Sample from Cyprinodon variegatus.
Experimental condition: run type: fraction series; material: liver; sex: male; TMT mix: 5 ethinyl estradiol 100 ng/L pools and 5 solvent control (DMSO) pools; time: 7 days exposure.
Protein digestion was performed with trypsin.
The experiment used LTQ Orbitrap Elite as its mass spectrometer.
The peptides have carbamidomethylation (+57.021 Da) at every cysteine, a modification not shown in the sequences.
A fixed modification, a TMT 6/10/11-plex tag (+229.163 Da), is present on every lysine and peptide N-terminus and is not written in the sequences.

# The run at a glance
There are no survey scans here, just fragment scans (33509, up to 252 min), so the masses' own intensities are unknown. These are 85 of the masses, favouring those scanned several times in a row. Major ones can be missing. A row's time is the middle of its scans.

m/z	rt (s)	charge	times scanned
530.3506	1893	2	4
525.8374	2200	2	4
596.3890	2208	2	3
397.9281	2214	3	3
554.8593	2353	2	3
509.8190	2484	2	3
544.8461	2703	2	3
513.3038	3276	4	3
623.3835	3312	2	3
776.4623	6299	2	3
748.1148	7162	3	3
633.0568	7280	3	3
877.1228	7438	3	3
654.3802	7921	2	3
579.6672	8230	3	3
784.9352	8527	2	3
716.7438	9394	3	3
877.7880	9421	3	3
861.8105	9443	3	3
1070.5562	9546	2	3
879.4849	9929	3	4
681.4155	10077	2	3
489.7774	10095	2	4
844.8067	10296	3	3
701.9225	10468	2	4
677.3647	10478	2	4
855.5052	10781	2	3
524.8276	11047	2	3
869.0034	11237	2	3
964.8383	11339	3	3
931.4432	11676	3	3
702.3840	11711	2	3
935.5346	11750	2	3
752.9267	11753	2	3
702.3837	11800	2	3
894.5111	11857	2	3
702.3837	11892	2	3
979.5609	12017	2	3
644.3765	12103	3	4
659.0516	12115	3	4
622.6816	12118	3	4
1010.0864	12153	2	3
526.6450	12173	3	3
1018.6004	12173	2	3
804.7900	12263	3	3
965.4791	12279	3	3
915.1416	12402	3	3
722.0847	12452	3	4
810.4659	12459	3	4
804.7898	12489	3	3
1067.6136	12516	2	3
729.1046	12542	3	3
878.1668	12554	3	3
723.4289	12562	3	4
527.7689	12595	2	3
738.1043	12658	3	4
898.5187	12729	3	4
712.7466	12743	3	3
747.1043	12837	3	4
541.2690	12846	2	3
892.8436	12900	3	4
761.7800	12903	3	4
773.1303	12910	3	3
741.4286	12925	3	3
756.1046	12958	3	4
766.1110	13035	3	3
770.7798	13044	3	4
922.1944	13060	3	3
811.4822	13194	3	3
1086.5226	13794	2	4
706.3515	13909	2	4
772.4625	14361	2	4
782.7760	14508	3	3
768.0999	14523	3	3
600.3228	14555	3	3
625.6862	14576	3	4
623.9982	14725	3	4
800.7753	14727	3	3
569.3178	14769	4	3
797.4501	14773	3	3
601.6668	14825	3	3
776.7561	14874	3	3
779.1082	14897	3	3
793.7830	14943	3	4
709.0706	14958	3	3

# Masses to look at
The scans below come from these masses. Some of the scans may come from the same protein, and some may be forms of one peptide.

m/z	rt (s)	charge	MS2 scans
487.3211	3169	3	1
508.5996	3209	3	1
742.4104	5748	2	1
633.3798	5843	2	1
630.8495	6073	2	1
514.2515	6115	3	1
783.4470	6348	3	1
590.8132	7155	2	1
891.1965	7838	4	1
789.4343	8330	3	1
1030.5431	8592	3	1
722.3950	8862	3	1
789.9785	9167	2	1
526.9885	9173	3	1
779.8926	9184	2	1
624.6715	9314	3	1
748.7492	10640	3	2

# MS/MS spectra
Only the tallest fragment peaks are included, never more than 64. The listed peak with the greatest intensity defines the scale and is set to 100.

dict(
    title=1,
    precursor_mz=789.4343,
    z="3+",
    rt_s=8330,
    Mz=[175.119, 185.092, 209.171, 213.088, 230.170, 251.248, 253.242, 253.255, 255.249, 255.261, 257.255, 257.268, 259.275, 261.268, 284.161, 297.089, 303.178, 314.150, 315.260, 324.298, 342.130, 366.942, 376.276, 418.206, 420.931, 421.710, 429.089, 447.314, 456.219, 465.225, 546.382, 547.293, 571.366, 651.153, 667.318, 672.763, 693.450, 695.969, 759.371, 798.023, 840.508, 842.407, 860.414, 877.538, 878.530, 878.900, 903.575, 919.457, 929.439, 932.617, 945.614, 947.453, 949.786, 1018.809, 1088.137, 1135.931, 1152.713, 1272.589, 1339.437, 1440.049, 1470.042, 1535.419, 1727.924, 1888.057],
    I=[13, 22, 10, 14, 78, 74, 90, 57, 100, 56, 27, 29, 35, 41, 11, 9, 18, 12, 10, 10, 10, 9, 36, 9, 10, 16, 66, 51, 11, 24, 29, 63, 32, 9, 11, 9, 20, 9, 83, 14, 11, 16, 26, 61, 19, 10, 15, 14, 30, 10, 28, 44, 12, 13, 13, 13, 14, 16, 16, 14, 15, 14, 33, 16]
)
Ion assignments:
376.28,y1 +K
447.31,y2 +A
546.38,y3 +V
693.45,y4 +F
877.54,y6 +PS
547.29,b3 +ETS
759.37,b5 +PD
860.41,b6 +T
947.45,b7 +S
842.41,b6-H2O
929.44,b7-H2O
919.46,a7
230.17,cleaved tag
What it could be: {"ETSPDTSLTTNIPSFVAK": "99%"}
Protein: Zinc finger protein 185-like (A0A3Q2GQT5)

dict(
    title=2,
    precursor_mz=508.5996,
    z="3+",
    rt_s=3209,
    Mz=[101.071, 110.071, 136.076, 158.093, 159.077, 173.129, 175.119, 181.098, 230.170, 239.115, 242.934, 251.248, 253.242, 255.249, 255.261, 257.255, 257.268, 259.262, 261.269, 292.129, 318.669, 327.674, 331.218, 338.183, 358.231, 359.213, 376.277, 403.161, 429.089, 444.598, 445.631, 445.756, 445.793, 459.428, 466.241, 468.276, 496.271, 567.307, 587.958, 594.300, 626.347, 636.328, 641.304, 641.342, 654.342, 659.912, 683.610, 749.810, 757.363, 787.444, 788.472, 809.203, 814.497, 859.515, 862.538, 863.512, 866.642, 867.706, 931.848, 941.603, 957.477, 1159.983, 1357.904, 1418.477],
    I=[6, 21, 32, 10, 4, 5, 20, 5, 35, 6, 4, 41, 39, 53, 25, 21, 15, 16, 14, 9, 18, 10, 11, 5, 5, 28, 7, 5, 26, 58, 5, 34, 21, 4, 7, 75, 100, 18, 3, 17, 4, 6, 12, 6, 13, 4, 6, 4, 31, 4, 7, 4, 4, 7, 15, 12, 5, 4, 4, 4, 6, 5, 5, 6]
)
Ion assignments:
175.12,y1 +R
338.18,y2 +Y
466.24,y3 +Q
594.30,y4 +Q
757.36,y5 +Y
957.48,y7 +SI
359.21,b1 +E
496.27,b2 +H
567.31,b3 +A
654.34,b4 +S
327.67,b4++
158.09,y1-NH3
636.33,b4-H2O
318.67,b4-H2O++
331.22,a1
468.28,a2
626.35,a4
159.08,int. AS
292.13,int. YQ
101.07,imm Q
110.07,imm H
136.08,imm Y
230.17,cleaved tag
What it could be: {"EHASIYQQYR": "99%"}
Protein: Zgc:162396 (A0A3Q2EH43)

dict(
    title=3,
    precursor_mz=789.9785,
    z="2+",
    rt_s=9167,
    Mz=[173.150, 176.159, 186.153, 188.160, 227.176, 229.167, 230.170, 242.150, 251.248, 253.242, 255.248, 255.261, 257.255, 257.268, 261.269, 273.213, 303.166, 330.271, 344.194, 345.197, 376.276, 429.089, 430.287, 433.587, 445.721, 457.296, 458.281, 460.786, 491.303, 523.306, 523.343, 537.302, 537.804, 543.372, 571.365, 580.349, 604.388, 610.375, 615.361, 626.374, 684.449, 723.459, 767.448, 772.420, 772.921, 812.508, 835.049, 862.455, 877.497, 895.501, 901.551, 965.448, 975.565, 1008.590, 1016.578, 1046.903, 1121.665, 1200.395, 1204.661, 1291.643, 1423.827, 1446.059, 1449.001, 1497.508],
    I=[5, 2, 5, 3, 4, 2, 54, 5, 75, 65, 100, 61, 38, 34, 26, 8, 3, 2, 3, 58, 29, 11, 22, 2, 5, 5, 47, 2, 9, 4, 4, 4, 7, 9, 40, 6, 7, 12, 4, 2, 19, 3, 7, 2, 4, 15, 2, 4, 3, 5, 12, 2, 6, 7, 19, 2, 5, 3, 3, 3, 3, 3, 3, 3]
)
Ion assignments:
376.28,y1 +K
491.30,y2 +D
604.39,y3 +L
767.45,y4 +Y
895.50,y5 +Q
1008.59,y6 +I
1121.67,y7 +I
345.20,b1 +D
458.28,b2 +I
571.37,b3 +I
684.45,b4 +I
812.51,b5 +Q
975.57,b6 +Y
877.50,y5-H2O
430.29,a2
543.37,a3
230.17,cleaved tag
What it could be: {"DIIIQYLDK": "99%"}
Protein: Zgc:162396 (A0A3Q2EH43)

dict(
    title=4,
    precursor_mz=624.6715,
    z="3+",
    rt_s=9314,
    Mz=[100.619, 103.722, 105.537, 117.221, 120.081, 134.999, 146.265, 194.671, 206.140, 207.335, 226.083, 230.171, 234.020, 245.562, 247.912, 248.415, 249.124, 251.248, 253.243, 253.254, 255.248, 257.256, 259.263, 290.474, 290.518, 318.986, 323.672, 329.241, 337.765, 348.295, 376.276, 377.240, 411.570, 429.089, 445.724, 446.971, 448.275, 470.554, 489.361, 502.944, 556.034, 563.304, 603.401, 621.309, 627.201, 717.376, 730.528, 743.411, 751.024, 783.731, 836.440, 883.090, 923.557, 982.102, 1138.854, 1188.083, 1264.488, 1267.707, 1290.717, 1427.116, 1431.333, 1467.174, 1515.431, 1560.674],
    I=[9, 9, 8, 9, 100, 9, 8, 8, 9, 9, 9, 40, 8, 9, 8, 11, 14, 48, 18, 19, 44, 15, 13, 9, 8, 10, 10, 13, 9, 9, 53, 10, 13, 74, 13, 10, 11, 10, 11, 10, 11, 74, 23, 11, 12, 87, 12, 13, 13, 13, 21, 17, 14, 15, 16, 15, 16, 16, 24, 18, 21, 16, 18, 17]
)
Ion assignments:
376.28,y1 +K
489.36,y2 +L
603.40,y3 +N
377.24,b1 +F
448.28,b2 +A
563.30,b3 +D
717.38,b5 +PG
120.08,imm F
230.17,cleaved tag
What it could be: {"FADPGFEFENLK": "99%"}
Protein: VWFA domain-containing protein (A0A3Q2D8W7)

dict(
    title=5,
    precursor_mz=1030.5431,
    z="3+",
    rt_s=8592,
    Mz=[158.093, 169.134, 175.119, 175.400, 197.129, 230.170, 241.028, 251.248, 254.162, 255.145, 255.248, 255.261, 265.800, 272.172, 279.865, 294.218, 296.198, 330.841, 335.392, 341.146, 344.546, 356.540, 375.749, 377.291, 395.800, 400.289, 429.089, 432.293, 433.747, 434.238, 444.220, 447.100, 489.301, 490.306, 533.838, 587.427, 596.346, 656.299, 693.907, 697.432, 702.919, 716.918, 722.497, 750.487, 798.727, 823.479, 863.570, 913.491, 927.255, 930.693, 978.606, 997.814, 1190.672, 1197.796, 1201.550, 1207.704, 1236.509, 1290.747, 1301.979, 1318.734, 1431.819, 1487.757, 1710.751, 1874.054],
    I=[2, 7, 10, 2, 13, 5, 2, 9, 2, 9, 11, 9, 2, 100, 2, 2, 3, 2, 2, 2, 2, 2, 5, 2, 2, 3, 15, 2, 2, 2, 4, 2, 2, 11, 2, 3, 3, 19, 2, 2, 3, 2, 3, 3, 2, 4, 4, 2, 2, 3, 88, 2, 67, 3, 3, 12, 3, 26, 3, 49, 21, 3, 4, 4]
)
Ion assignments:
175.12,y1 +R
272.17,y2 +P
444.22,y4 +GD
656.30,y6 +PD
587.43,b1 +K
294.22,b1++
750.49,b2 +Y
375.75,b2++
863.57,b3 +I
432.29,b3++
978.61,b4 +D
1190.67,b6 +PD
1318.73,b7 +Q
1431.82,b8 +L
158.09,y1-NH3
254.16,y2-H2O
255.15,y2-NH3
722.50,a2
1290.75,a7
169.13,int. PV-CO
197.13,int. PV
296.20,int. PVV
341.15,int. PDQ
230.17,cleaved tag
What it could be: {"KYIDPDQLPVVYGGTLTDPDGDPR": "90%"}
Protein: SEC14-like lipid binding 7 (A0A3Q2DXC8)

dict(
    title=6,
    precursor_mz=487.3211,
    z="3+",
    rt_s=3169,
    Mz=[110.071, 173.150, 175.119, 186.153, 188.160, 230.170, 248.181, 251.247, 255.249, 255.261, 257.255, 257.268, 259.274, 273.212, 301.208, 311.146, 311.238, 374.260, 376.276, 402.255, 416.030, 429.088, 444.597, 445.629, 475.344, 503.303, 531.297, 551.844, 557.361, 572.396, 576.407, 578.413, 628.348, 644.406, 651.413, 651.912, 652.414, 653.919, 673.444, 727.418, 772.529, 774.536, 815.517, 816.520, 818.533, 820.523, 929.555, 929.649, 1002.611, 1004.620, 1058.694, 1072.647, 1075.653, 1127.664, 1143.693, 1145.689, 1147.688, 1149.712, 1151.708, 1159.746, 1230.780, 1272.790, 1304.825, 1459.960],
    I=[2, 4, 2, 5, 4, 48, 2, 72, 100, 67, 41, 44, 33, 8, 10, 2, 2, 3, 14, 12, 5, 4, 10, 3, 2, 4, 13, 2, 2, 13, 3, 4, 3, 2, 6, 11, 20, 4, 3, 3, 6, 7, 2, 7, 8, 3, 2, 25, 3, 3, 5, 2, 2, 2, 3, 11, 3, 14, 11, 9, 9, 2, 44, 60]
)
Ion assignments:
376.28,y1 +K
929.65,y4 +PVK
1058.69,y5 +E
1159.75,y6 +T
301.21,b1 +A
402.26,b2 +T
531.30,b3 +E
628.35,b4 +P
727.42,b5 +V
273.21,a1
374.26,a2
503.30,a3
230.17,cleaved tag
What it could be: {"ATEPVKK": "90%"}
Protein: Zinc finger protein 185-like (A0A3Q2GQT5)

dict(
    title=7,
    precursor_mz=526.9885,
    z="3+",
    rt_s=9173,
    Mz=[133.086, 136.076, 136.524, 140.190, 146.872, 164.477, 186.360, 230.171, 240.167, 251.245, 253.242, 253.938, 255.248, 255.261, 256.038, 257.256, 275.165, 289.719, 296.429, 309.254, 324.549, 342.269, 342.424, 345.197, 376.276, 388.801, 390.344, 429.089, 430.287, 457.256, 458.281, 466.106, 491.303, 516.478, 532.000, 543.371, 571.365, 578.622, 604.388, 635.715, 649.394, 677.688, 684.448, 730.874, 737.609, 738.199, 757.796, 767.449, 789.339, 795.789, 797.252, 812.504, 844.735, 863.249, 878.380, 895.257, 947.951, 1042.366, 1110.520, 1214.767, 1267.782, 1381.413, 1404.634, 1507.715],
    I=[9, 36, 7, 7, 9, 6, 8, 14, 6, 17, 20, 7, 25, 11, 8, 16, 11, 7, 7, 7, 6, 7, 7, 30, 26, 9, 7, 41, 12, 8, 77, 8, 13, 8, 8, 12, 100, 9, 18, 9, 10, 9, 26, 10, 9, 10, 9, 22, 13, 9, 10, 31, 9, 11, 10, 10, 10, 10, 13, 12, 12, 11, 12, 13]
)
The same neutral mass as scan 3, at another charge and at about the same time. Recurring here: scan 3's b2, b3, b4, b5, y1, y2, y3 and y4.
Ion assignments:
376.28,y1 +K
491.30,y2 +D
604.39,y3 +L
767.45,y4 +Y
345.20,b1 +D
458.28,b2 +I
571.37,b3 +I
684.45,b4 +I
812.50,b5 +Q
430.29,a2
543.37,a3
136.08,imm Y
230.17,cleaved tag
What it could be: {"DIIIQYLDK": "99%"}
Protein: Zgc:162396 (A0A3Q2EH43)

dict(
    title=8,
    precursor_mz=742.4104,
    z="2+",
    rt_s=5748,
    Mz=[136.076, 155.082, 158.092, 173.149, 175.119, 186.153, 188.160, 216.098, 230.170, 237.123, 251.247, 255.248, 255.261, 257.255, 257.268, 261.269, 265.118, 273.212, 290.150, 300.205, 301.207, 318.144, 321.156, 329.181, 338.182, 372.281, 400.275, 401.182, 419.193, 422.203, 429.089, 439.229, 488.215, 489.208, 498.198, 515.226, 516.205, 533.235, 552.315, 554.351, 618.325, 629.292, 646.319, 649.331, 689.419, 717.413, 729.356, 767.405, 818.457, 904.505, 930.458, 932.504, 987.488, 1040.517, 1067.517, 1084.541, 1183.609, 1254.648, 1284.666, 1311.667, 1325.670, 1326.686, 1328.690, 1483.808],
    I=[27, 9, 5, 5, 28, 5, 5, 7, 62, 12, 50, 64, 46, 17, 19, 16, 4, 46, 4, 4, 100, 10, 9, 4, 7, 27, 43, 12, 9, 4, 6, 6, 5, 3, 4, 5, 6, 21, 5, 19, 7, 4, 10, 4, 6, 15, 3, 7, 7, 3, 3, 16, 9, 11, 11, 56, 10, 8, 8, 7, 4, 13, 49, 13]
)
Ion assignments:
175.12,y1 +R
338.18,y2 +Y
439.23,y3 +T
552.32,y4 +I
767.41,y6 +TN
930.46,y7 +Y
987.49,y8 +G
1084.54,y9 +P
1183.61,y10 +V
301.21,b1 +A
400.28,b2 +V
554.35,b4 +PG
717.41,b5 +Y
818.46,b6 +T
932.50,b7 +N
158.09,y1-NH3
321.16,y2-NH3
422.20,y3-NH3
649.33,y5-NH3
1067.52,y9-NH3
273.21,a1
372.28,a2
689.42,a5
904.51,a7
1483.81,parent
155.08,int. PG
216.10,int. TN
237.12,int. YT-CO
265.12,int. YT
318.14,int. PGY
329.18,int. TNI
419.19,int. PGYT
533.24,int. PGYTN
646.32,int. PGYTNI
136.08,imm Y
230.17,cleaved tag
What it could be: {"AVPGYTNITYR": "99%"}
Protein: Zgc:162396 (A0A3Q2EH43)

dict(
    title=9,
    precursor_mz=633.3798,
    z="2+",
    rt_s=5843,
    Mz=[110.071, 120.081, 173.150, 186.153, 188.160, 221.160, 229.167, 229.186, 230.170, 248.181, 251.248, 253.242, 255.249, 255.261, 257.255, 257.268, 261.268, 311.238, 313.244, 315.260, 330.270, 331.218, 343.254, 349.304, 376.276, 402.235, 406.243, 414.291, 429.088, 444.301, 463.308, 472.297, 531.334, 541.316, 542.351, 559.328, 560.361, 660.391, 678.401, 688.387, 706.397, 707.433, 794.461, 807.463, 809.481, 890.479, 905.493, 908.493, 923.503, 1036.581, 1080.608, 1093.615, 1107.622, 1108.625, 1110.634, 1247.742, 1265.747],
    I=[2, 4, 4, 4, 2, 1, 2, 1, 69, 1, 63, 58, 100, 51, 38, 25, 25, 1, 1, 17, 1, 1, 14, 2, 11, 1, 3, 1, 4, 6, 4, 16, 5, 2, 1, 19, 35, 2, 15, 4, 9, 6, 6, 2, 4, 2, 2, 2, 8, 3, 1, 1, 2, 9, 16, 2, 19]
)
Ion assignments:
376.28,y1 +K
463.31,y2 +S
560.36,y3 +P
707.43,y4 +F
794.46,y5 +S
923.50,y6 +E
343.25,b1 +I
472.30,b2 +E
559.33,b3 +S
706.40,b4 +F
890.48,b6 +PS
542.35,y3-H2O
905.49,y6-H2O
541.32,b3-H2O
688.39,b4-H2O
315.26,a1
444.30,a2
531.33,a3
678.40,a4
1265.75,parent
120.08,imm F
230.17,cleaved tag
What it could be: {"IESFPSK": "99%"}
Protein: Zgc:162396 (A0A3Q2EH43)

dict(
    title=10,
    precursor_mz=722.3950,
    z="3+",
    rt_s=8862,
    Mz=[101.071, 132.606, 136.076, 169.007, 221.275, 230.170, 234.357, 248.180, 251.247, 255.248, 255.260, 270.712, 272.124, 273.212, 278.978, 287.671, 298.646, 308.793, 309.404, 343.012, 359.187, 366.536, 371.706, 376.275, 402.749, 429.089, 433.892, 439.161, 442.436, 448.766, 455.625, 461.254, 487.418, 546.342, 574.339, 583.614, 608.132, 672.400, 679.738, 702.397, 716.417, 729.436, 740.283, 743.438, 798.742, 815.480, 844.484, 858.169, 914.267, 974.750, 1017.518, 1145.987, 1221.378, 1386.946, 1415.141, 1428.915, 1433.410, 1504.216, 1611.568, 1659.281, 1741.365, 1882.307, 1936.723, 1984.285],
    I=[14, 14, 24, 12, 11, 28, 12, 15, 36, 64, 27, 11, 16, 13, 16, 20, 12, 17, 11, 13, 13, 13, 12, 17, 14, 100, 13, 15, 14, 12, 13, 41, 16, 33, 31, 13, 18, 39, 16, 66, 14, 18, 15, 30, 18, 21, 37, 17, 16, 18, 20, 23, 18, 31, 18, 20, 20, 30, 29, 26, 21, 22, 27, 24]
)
Ion assignments:
672.40,y6
743.44,y7 +A
844.48,y8 +T
461.25,b3 +GSS
574.34,b4 +L
702.40,b5 +Q
815.48,b6 +L
546.34,a4
272.12,int. PSS
101.07,imm Q
136.08,imm Y
230.17,cleaved tag
What it could be: {"GSSLQLEYDVTAPSSLLR": "90%"}
Protein: SEC14-like lipid binding 7 (A0A3Q2DXC8)

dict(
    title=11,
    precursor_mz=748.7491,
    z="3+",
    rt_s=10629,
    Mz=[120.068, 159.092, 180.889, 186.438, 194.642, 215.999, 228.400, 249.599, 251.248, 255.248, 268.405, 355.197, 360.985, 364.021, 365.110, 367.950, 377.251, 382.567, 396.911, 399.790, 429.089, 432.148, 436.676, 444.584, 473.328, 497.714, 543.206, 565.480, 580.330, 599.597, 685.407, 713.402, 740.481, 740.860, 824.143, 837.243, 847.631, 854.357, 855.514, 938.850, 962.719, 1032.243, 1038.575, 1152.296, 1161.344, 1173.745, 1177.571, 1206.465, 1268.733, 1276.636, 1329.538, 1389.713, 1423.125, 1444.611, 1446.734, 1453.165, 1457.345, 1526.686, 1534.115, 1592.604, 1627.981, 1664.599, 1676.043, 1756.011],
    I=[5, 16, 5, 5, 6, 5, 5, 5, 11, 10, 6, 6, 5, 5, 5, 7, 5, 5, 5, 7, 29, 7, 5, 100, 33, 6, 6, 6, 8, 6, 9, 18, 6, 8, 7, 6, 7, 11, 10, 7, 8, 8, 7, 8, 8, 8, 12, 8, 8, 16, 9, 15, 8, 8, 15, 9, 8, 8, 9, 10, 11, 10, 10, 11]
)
Ion assignments:
473.33,y2 +PK
855.51,y6
713.40,b5
1177.57,b8 +WYD
1276.64,b9 +V
1389.71,b10 +I
1446.73,b11 +G
685.41,a5
355.20,int. GSPI
159.09,imm W
What it could be: {"EGSPIWYDVIGPLDPK": "90%"}
Protein: SEC14-like lipid binding 7 (A0A3Q2DXC8)

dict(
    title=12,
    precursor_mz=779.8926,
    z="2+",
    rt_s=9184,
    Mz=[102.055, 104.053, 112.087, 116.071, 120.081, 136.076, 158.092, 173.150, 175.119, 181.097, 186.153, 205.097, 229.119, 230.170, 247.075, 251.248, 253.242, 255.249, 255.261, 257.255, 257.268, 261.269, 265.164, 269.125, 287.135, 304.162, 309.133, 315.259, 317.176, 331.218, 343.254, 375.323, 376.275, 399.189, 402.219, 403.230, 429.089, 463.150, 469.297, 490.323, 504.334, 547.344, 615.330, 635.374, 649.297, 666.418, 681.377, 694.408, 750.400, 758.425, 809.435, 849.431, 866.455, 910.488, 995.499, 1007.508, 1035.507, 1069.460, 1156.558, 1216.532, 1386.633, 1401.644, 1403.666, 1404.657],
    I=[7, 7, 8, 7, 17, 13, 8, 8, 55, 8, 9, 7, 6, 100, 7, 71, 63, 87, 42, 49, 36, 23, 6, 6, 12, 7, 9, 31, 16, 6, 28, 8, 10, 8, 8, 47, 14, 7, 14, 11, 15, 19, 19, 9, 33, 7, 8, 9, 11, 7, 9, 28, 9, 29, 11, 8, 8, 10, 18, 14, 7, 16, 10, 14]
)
Ion assignments:
175.12,y1 +R
304.16,y2 +E
403.23,y3 +V
649.30,y5 +MD
1069.46,y9
1216.53,y10 +F
343.25,b1 +L
490.32,b2 +F
547.34,b3 +G
694.41,b4 +F
910.49,b6 +TD
1156.56,b8 +MD
158.09,y1-NH3
287.14,y2-NH3
315.26,a1
666.42,a4
463.15,int. TDMD
102.06,imm E
104.05,imm M
112.09,imm R-NH3
120.08,imm F
230.17,cleaved tag
What it could be: {"LFGFTDMDVER": "99%"}
Protein: Epoxide hydrolase (A0A3Q2G855)
Likely co-fragmented peptide: GDVNYAWPTAEVAVMGAK (3+), giving y1 376.28, b2 402.22, y3 504.33, b4 615.33, y4 635.37, b6 849.43, b7 1035.51

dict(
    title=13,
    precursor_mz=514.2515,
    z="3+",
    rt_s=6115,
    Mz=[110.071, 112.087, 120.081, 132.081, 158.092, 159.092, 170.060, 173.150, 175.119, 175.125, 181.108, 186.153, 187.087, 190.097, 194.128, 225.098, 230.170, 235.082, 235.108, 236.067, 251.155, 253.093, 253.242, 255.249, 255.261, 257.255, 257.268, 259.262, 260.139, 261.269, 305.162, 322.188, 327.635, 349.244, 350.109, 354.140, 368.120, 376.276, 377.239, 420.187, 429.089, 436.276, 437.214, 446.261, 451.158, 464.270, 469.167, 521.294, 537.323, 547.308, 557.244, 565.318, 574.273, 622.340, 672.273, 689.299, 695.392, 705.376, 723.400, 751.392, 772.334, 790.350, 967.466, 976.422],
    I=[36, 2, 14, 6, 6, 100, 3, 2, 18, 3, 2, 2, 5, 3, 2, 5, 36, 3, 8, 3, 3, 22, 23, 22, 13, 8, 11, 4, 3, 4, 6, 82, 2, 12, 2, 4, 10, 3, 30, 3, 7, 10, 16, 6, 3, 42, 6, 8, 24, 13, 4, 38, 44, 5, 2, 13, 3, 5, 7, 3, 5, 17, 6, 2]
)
Ion assignments:
175.12,y1 +R
322.19,y2 +F
437.21,y3 +D
574.27,y4 +H
689.30,y5 +D
790.35,y6 +T
976.42,y7 +W
377.24,b1 +F
464.27,b2 +S
565.32,b3 +T
751.39,b4 +W
967.47,b6 +TD
158.09,y1-NH3
305.16,y2-NH3
420.19,y3-NH3
557.24,y4-NH3
672.27,y5-NH3
772.33,y6-H2O
446.26,b2-H2O
547.31,b3-H2O
349.24,a1
436.28,a2
537.32,a3
723.40,a4
225.10,int. DH-CO
253.09,int. DH
354.14,int. TDH
368.12,int. DHD
469.17,int. TDHD
110.07,imm H
112.09,imm R-NH3
120.08,imm F
159.09,imm W
230.17,cleaved tag
What it could be: {"FSTWTDHDFR": "99%"}
Protein: Epoxide hydrolase (A0A3Q2G855)

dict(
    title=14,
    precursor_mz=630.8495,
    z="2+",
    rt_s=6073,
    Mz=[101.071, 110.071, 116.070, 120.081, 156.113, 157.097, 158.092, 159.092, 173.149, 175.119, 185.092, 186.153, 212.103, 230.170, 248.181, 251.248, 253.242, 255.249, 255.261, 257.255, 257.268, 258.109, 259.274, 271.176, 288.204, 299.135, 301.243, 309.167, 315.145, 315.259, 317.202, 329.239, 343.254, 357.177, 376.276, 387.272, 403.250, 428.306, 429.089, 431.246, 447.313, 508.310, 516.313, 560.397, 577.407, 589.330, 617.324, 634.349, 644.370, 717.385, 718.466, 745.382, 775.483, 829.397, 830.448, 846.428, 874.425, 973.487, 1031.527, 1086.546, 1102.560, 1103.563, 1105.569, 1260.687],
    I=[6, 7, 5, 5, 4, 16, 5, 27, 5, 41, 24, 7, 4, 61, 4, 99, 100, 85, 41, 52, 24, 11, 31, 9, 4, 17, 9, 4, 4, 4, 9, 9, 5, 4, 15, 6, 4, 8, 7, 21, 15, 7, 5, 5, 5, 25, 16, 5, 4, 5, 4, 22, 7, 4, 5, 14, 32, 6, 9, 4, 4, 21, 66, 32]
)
Ion assignments:
175.12,y1 +R
288.20,y2 +L
387.27,y3 +V
516.31,y4 +E
644.37,y5 +Q
830.45,y6 +W
317.20,b1 +S
431.25,b2 +N
617.32,b3 +W
745.38,b4 +Q
874.43,b5 +E
973.49,b6 +V
158.09,y1-NH3
271.18,y2-NH3
403.25,a2
589.33,a3
717.39,a4
846.43,a5
1260.69,parent
357.18,int. QEV
101.07,imm Q
159.09,imm W
230.17,cleaved tag
What it could be: {"SNWQEVLR": "99%"}
Protein: SEC14-like lipid binding 7 (A0A3Q2DXC8)

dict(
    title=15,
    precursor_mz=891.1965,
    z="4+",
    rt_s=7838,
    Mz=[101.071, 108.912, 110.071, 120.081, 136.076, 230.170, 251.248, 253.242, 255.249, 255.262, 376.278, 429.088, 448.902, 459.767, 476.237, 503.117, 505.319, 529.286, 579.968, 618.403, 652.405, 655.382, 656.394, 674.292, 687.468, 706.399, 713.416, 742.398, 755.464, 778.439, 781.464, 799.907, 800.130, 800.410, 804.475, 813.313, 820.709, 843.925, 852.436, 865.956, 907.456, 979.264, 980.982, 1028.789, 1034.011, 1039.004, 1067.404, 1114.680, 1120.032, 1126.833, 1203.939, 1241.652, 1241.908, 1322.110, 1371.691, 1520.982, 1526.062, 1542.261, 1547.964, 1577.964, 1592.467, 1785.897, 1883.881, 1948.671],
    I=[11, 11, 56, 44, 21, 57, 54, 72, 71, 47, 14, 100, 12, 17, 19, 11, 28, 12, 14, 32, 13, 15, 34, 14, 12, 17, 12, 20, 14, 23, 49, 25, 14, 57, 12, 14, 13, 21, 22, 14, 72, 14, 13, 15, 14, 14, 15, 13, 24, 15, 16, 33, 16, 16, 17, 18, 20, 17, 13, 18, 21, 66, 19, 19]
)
Ion assignments:
376.28,y1 +K
505.32,y2 +E
618.40,y3 +L
781.46,y4 +Y
459.77,y5++ +H
476.24,b2 +MD
529.29,b7++
1241.65,b9 +PS
742.40,b11++ +LE
799.91,b12++ +D
907.46,b14++ +SQ
980.98,b15++ +F
1322.11,b21++
101.07,imm Q
110.07,imm H
120.08,imm F
136.08,imm Y
230.17,cleaved tag
800.41,b12++ M+1
What it could be: {"MDQTRPVPSLEDSQFNYGFNSHYLEK at M+1": "90%"}
Protein: Epoxide hydrolase (A0A3Q2G855)

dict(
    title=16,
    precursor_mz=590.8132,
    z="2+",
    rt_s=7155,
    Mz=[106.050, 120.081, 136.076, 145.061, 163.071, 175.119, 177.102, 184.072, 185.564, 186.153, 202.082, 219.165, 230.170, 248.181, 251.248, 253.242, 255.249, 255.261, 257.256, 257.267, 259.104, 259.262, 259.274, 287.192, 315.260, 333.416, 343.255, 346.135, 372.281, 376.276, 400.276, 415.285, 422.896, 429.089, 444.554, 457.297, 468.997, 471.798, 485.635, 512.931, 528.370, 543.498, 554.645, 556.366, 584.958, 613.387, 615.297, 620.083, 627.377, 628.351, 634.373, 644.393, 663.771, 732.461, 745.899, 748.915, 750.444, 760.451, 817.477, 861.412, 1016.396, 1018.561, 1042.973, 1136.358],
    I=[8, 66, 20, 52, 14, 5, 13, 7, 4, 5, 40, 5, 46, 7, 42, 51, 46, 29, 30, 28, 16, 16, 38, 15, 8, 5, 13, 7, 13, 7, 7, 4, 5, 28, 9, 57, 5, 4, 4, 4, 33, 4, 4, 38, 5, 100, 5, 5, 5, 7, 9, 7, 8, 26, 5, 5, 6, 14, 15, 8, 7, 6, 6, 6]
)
Ion assignments:
106.05,y1 +S
163.07,y2 +G
287.19,b1 +G
400.28,b2 +L
457.30,b3 +G
556.37,b4 +V
613.39,b5 +G
760.45,b6 +F
817.48,b7 +G
1018.56,b10 +SGG
145.06,y2-H2O
202.08,y3-H2O
259.10,y4-H2O
346.14,y5-H2O
372.28,a2
528.37,a4
732.46,a6
120.08,imm F
230.17,cleaved tag
What it could be: {"GLGVGFGSGGGS": "99%"}
Protein: Keratin, type II cytoskeletal 5 (KRT5, P13647, Homo sapiens) (or a close relative), a common contaminant

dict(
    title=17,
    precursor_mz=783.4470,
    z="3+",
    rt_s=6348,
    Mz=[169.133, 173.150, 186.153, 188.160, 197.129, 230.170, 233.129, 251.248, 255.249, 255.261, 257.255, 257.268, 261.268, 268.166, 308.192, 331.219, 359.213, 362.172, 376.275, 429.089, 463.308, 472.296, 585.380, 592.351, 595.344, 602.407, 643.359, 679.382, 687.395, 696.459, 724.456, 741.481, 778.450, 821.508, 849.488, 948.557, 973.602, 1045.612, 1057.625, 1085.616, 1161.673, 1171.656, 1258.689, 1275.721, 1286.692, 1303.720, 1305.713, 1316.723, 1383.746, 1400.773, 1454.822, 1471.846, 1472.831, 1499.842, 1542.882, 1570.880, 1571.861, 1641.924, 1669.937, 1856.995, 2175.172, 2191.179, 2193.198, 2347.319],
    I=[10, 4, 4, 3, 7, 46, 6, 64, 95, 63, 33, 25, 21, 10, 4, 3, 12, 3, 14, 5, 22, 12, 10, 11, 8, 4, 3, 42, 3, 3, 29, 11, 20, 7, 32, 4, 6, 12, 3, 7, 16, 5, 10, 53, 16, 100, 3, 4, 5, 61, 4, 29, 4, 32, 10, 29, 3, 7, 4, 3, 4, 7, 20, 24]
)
Ion assignments:
376.28,y1 +K
463.31,y2 +S
592.35,y3 +E
679.38,y4 +S
778.45,y5 +V
849.49,y6 +A
948.56,y7 +V
1045.61,y8 +P
359.21,b1 +E
472.30,b2 +L
585.38,b3 +L
741.48,b4 +R
595.34,b8++
1303.72,b9 +N
1400.77,b10 +P
1499.84,b11 +V
1570.88,b12 +A
1669.94,b13 +V
724.46,b4-NH3
821.51,b5-NH3
1085.62,b7-NH3
1286.69,b9-NH3
643.36,b9-H2O++
1383.75,b10-NH3
331.22,a1
1275.72,a9
1471.85,a11
1542.88,a12
169.13,int. PV-CO
197.13,int. PV
268.17,int. PVA
362.17,int. PYT
230.17,cleaved tag
What it could be: {"ELLRPYTSNPVAVSESK": "99%"}
Protein: Zgc:162396 (A0A3Q2EH43)

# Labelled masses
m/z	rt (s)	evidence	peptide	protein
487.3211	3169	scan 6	ATEPVKK	Zinc finger protein 185-like (A0A3Q2GQT5)
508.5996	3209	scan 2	EHASIYQQYR	Zgc:162396 (A0A3Q2EH43)
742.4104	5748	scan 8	AVPGYTNITYR	Zgc:162396 (A0A3Q2EH43)
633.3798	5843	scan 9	IESFPSK	Zgc:162396 (A0A3Q2EH43)
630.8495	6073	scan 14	SNWQEVLR	SEC14-like lipid binding 7 (A0A3Q2DXC8)
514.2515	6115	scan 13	FSTWTDHDFR	Epoxide hydrolase (A0A3Q2G855)
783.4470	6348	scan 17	ELLRPYTSNPVAVSESK	Zgc:162396 (A0A3Q2EH43)
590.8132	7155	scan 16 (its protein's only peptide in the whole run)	GLGVGFGSGGGS	KRT5 of Homo sapiens (or a close relative), a contaminant (rests on one peptide)
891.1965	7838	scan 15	MDQTRPVPSLEDSQFNYGFNSHYLEK at M+1	Epoxide hydrolase (A0A3Q2G855)
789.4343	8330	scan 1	ETSPDTSLTTNIPSFVAK	Zinc finger protein 185-like (A0A3Q2GQT5)
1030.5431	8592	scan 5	KYIDPDQLPVVYGGTLTDPDGDPR	SEC14-like lipid binding 7 (A0A3Q2DXC8)
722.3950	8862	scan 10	GSSLQLEYDVTAPSSLLR	SEC14-like lipid binding 7 (A0A3Q2DXC8)
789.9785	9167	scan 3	DIIIQYLDK	Zgc:162396 (A0A3Q2EH43)
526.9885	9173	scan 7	DIIIQYLDK	Zgc:162396 (A0A3Q2EH43)
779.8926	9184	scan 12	LFGFTDMDVER	Epoxide hydrolase (A0A3Q2G855)
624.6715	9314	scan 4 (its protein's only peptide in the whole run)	FADPGFEFENLK	VWFA domain-containing protein (A0A3Q2D8W7) (rests on one peptide)
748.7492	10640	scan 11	EGSPIWYDVIGPLDPK	SEC14-like lipid binding 7 (A0A3Q2DXC8)

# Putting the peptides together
- Scans 1 and 6: 2 peptides of Zinc finger protein 185-like (A0A3Q2GQT5). These scans cover residues 179-196 and 257-263 of its 949 residues.
- Scans 2, 3, 7, 8, 9 and 17: 5 peptides of Zgc:162396 (A0A3Q2EH43). These scans cover residues 10-19, 28-36, 81-91, 166-182 and 198-204 of its 272 residues.
- Scans 5, 10, 11 and 14: 4 peptides of SEC14-like lipid binding 7 (A0A3Q2DXC8). These scans cover residues 21-36, 149-180 and 214-231 of its 293 residues.
- Scans 12, 13 and 15: 3 peptides of Epoxide hydrolase (A0A3Q2G855). These scans cover residues 67-92, 270-280 and 328-337 of its 459 residues.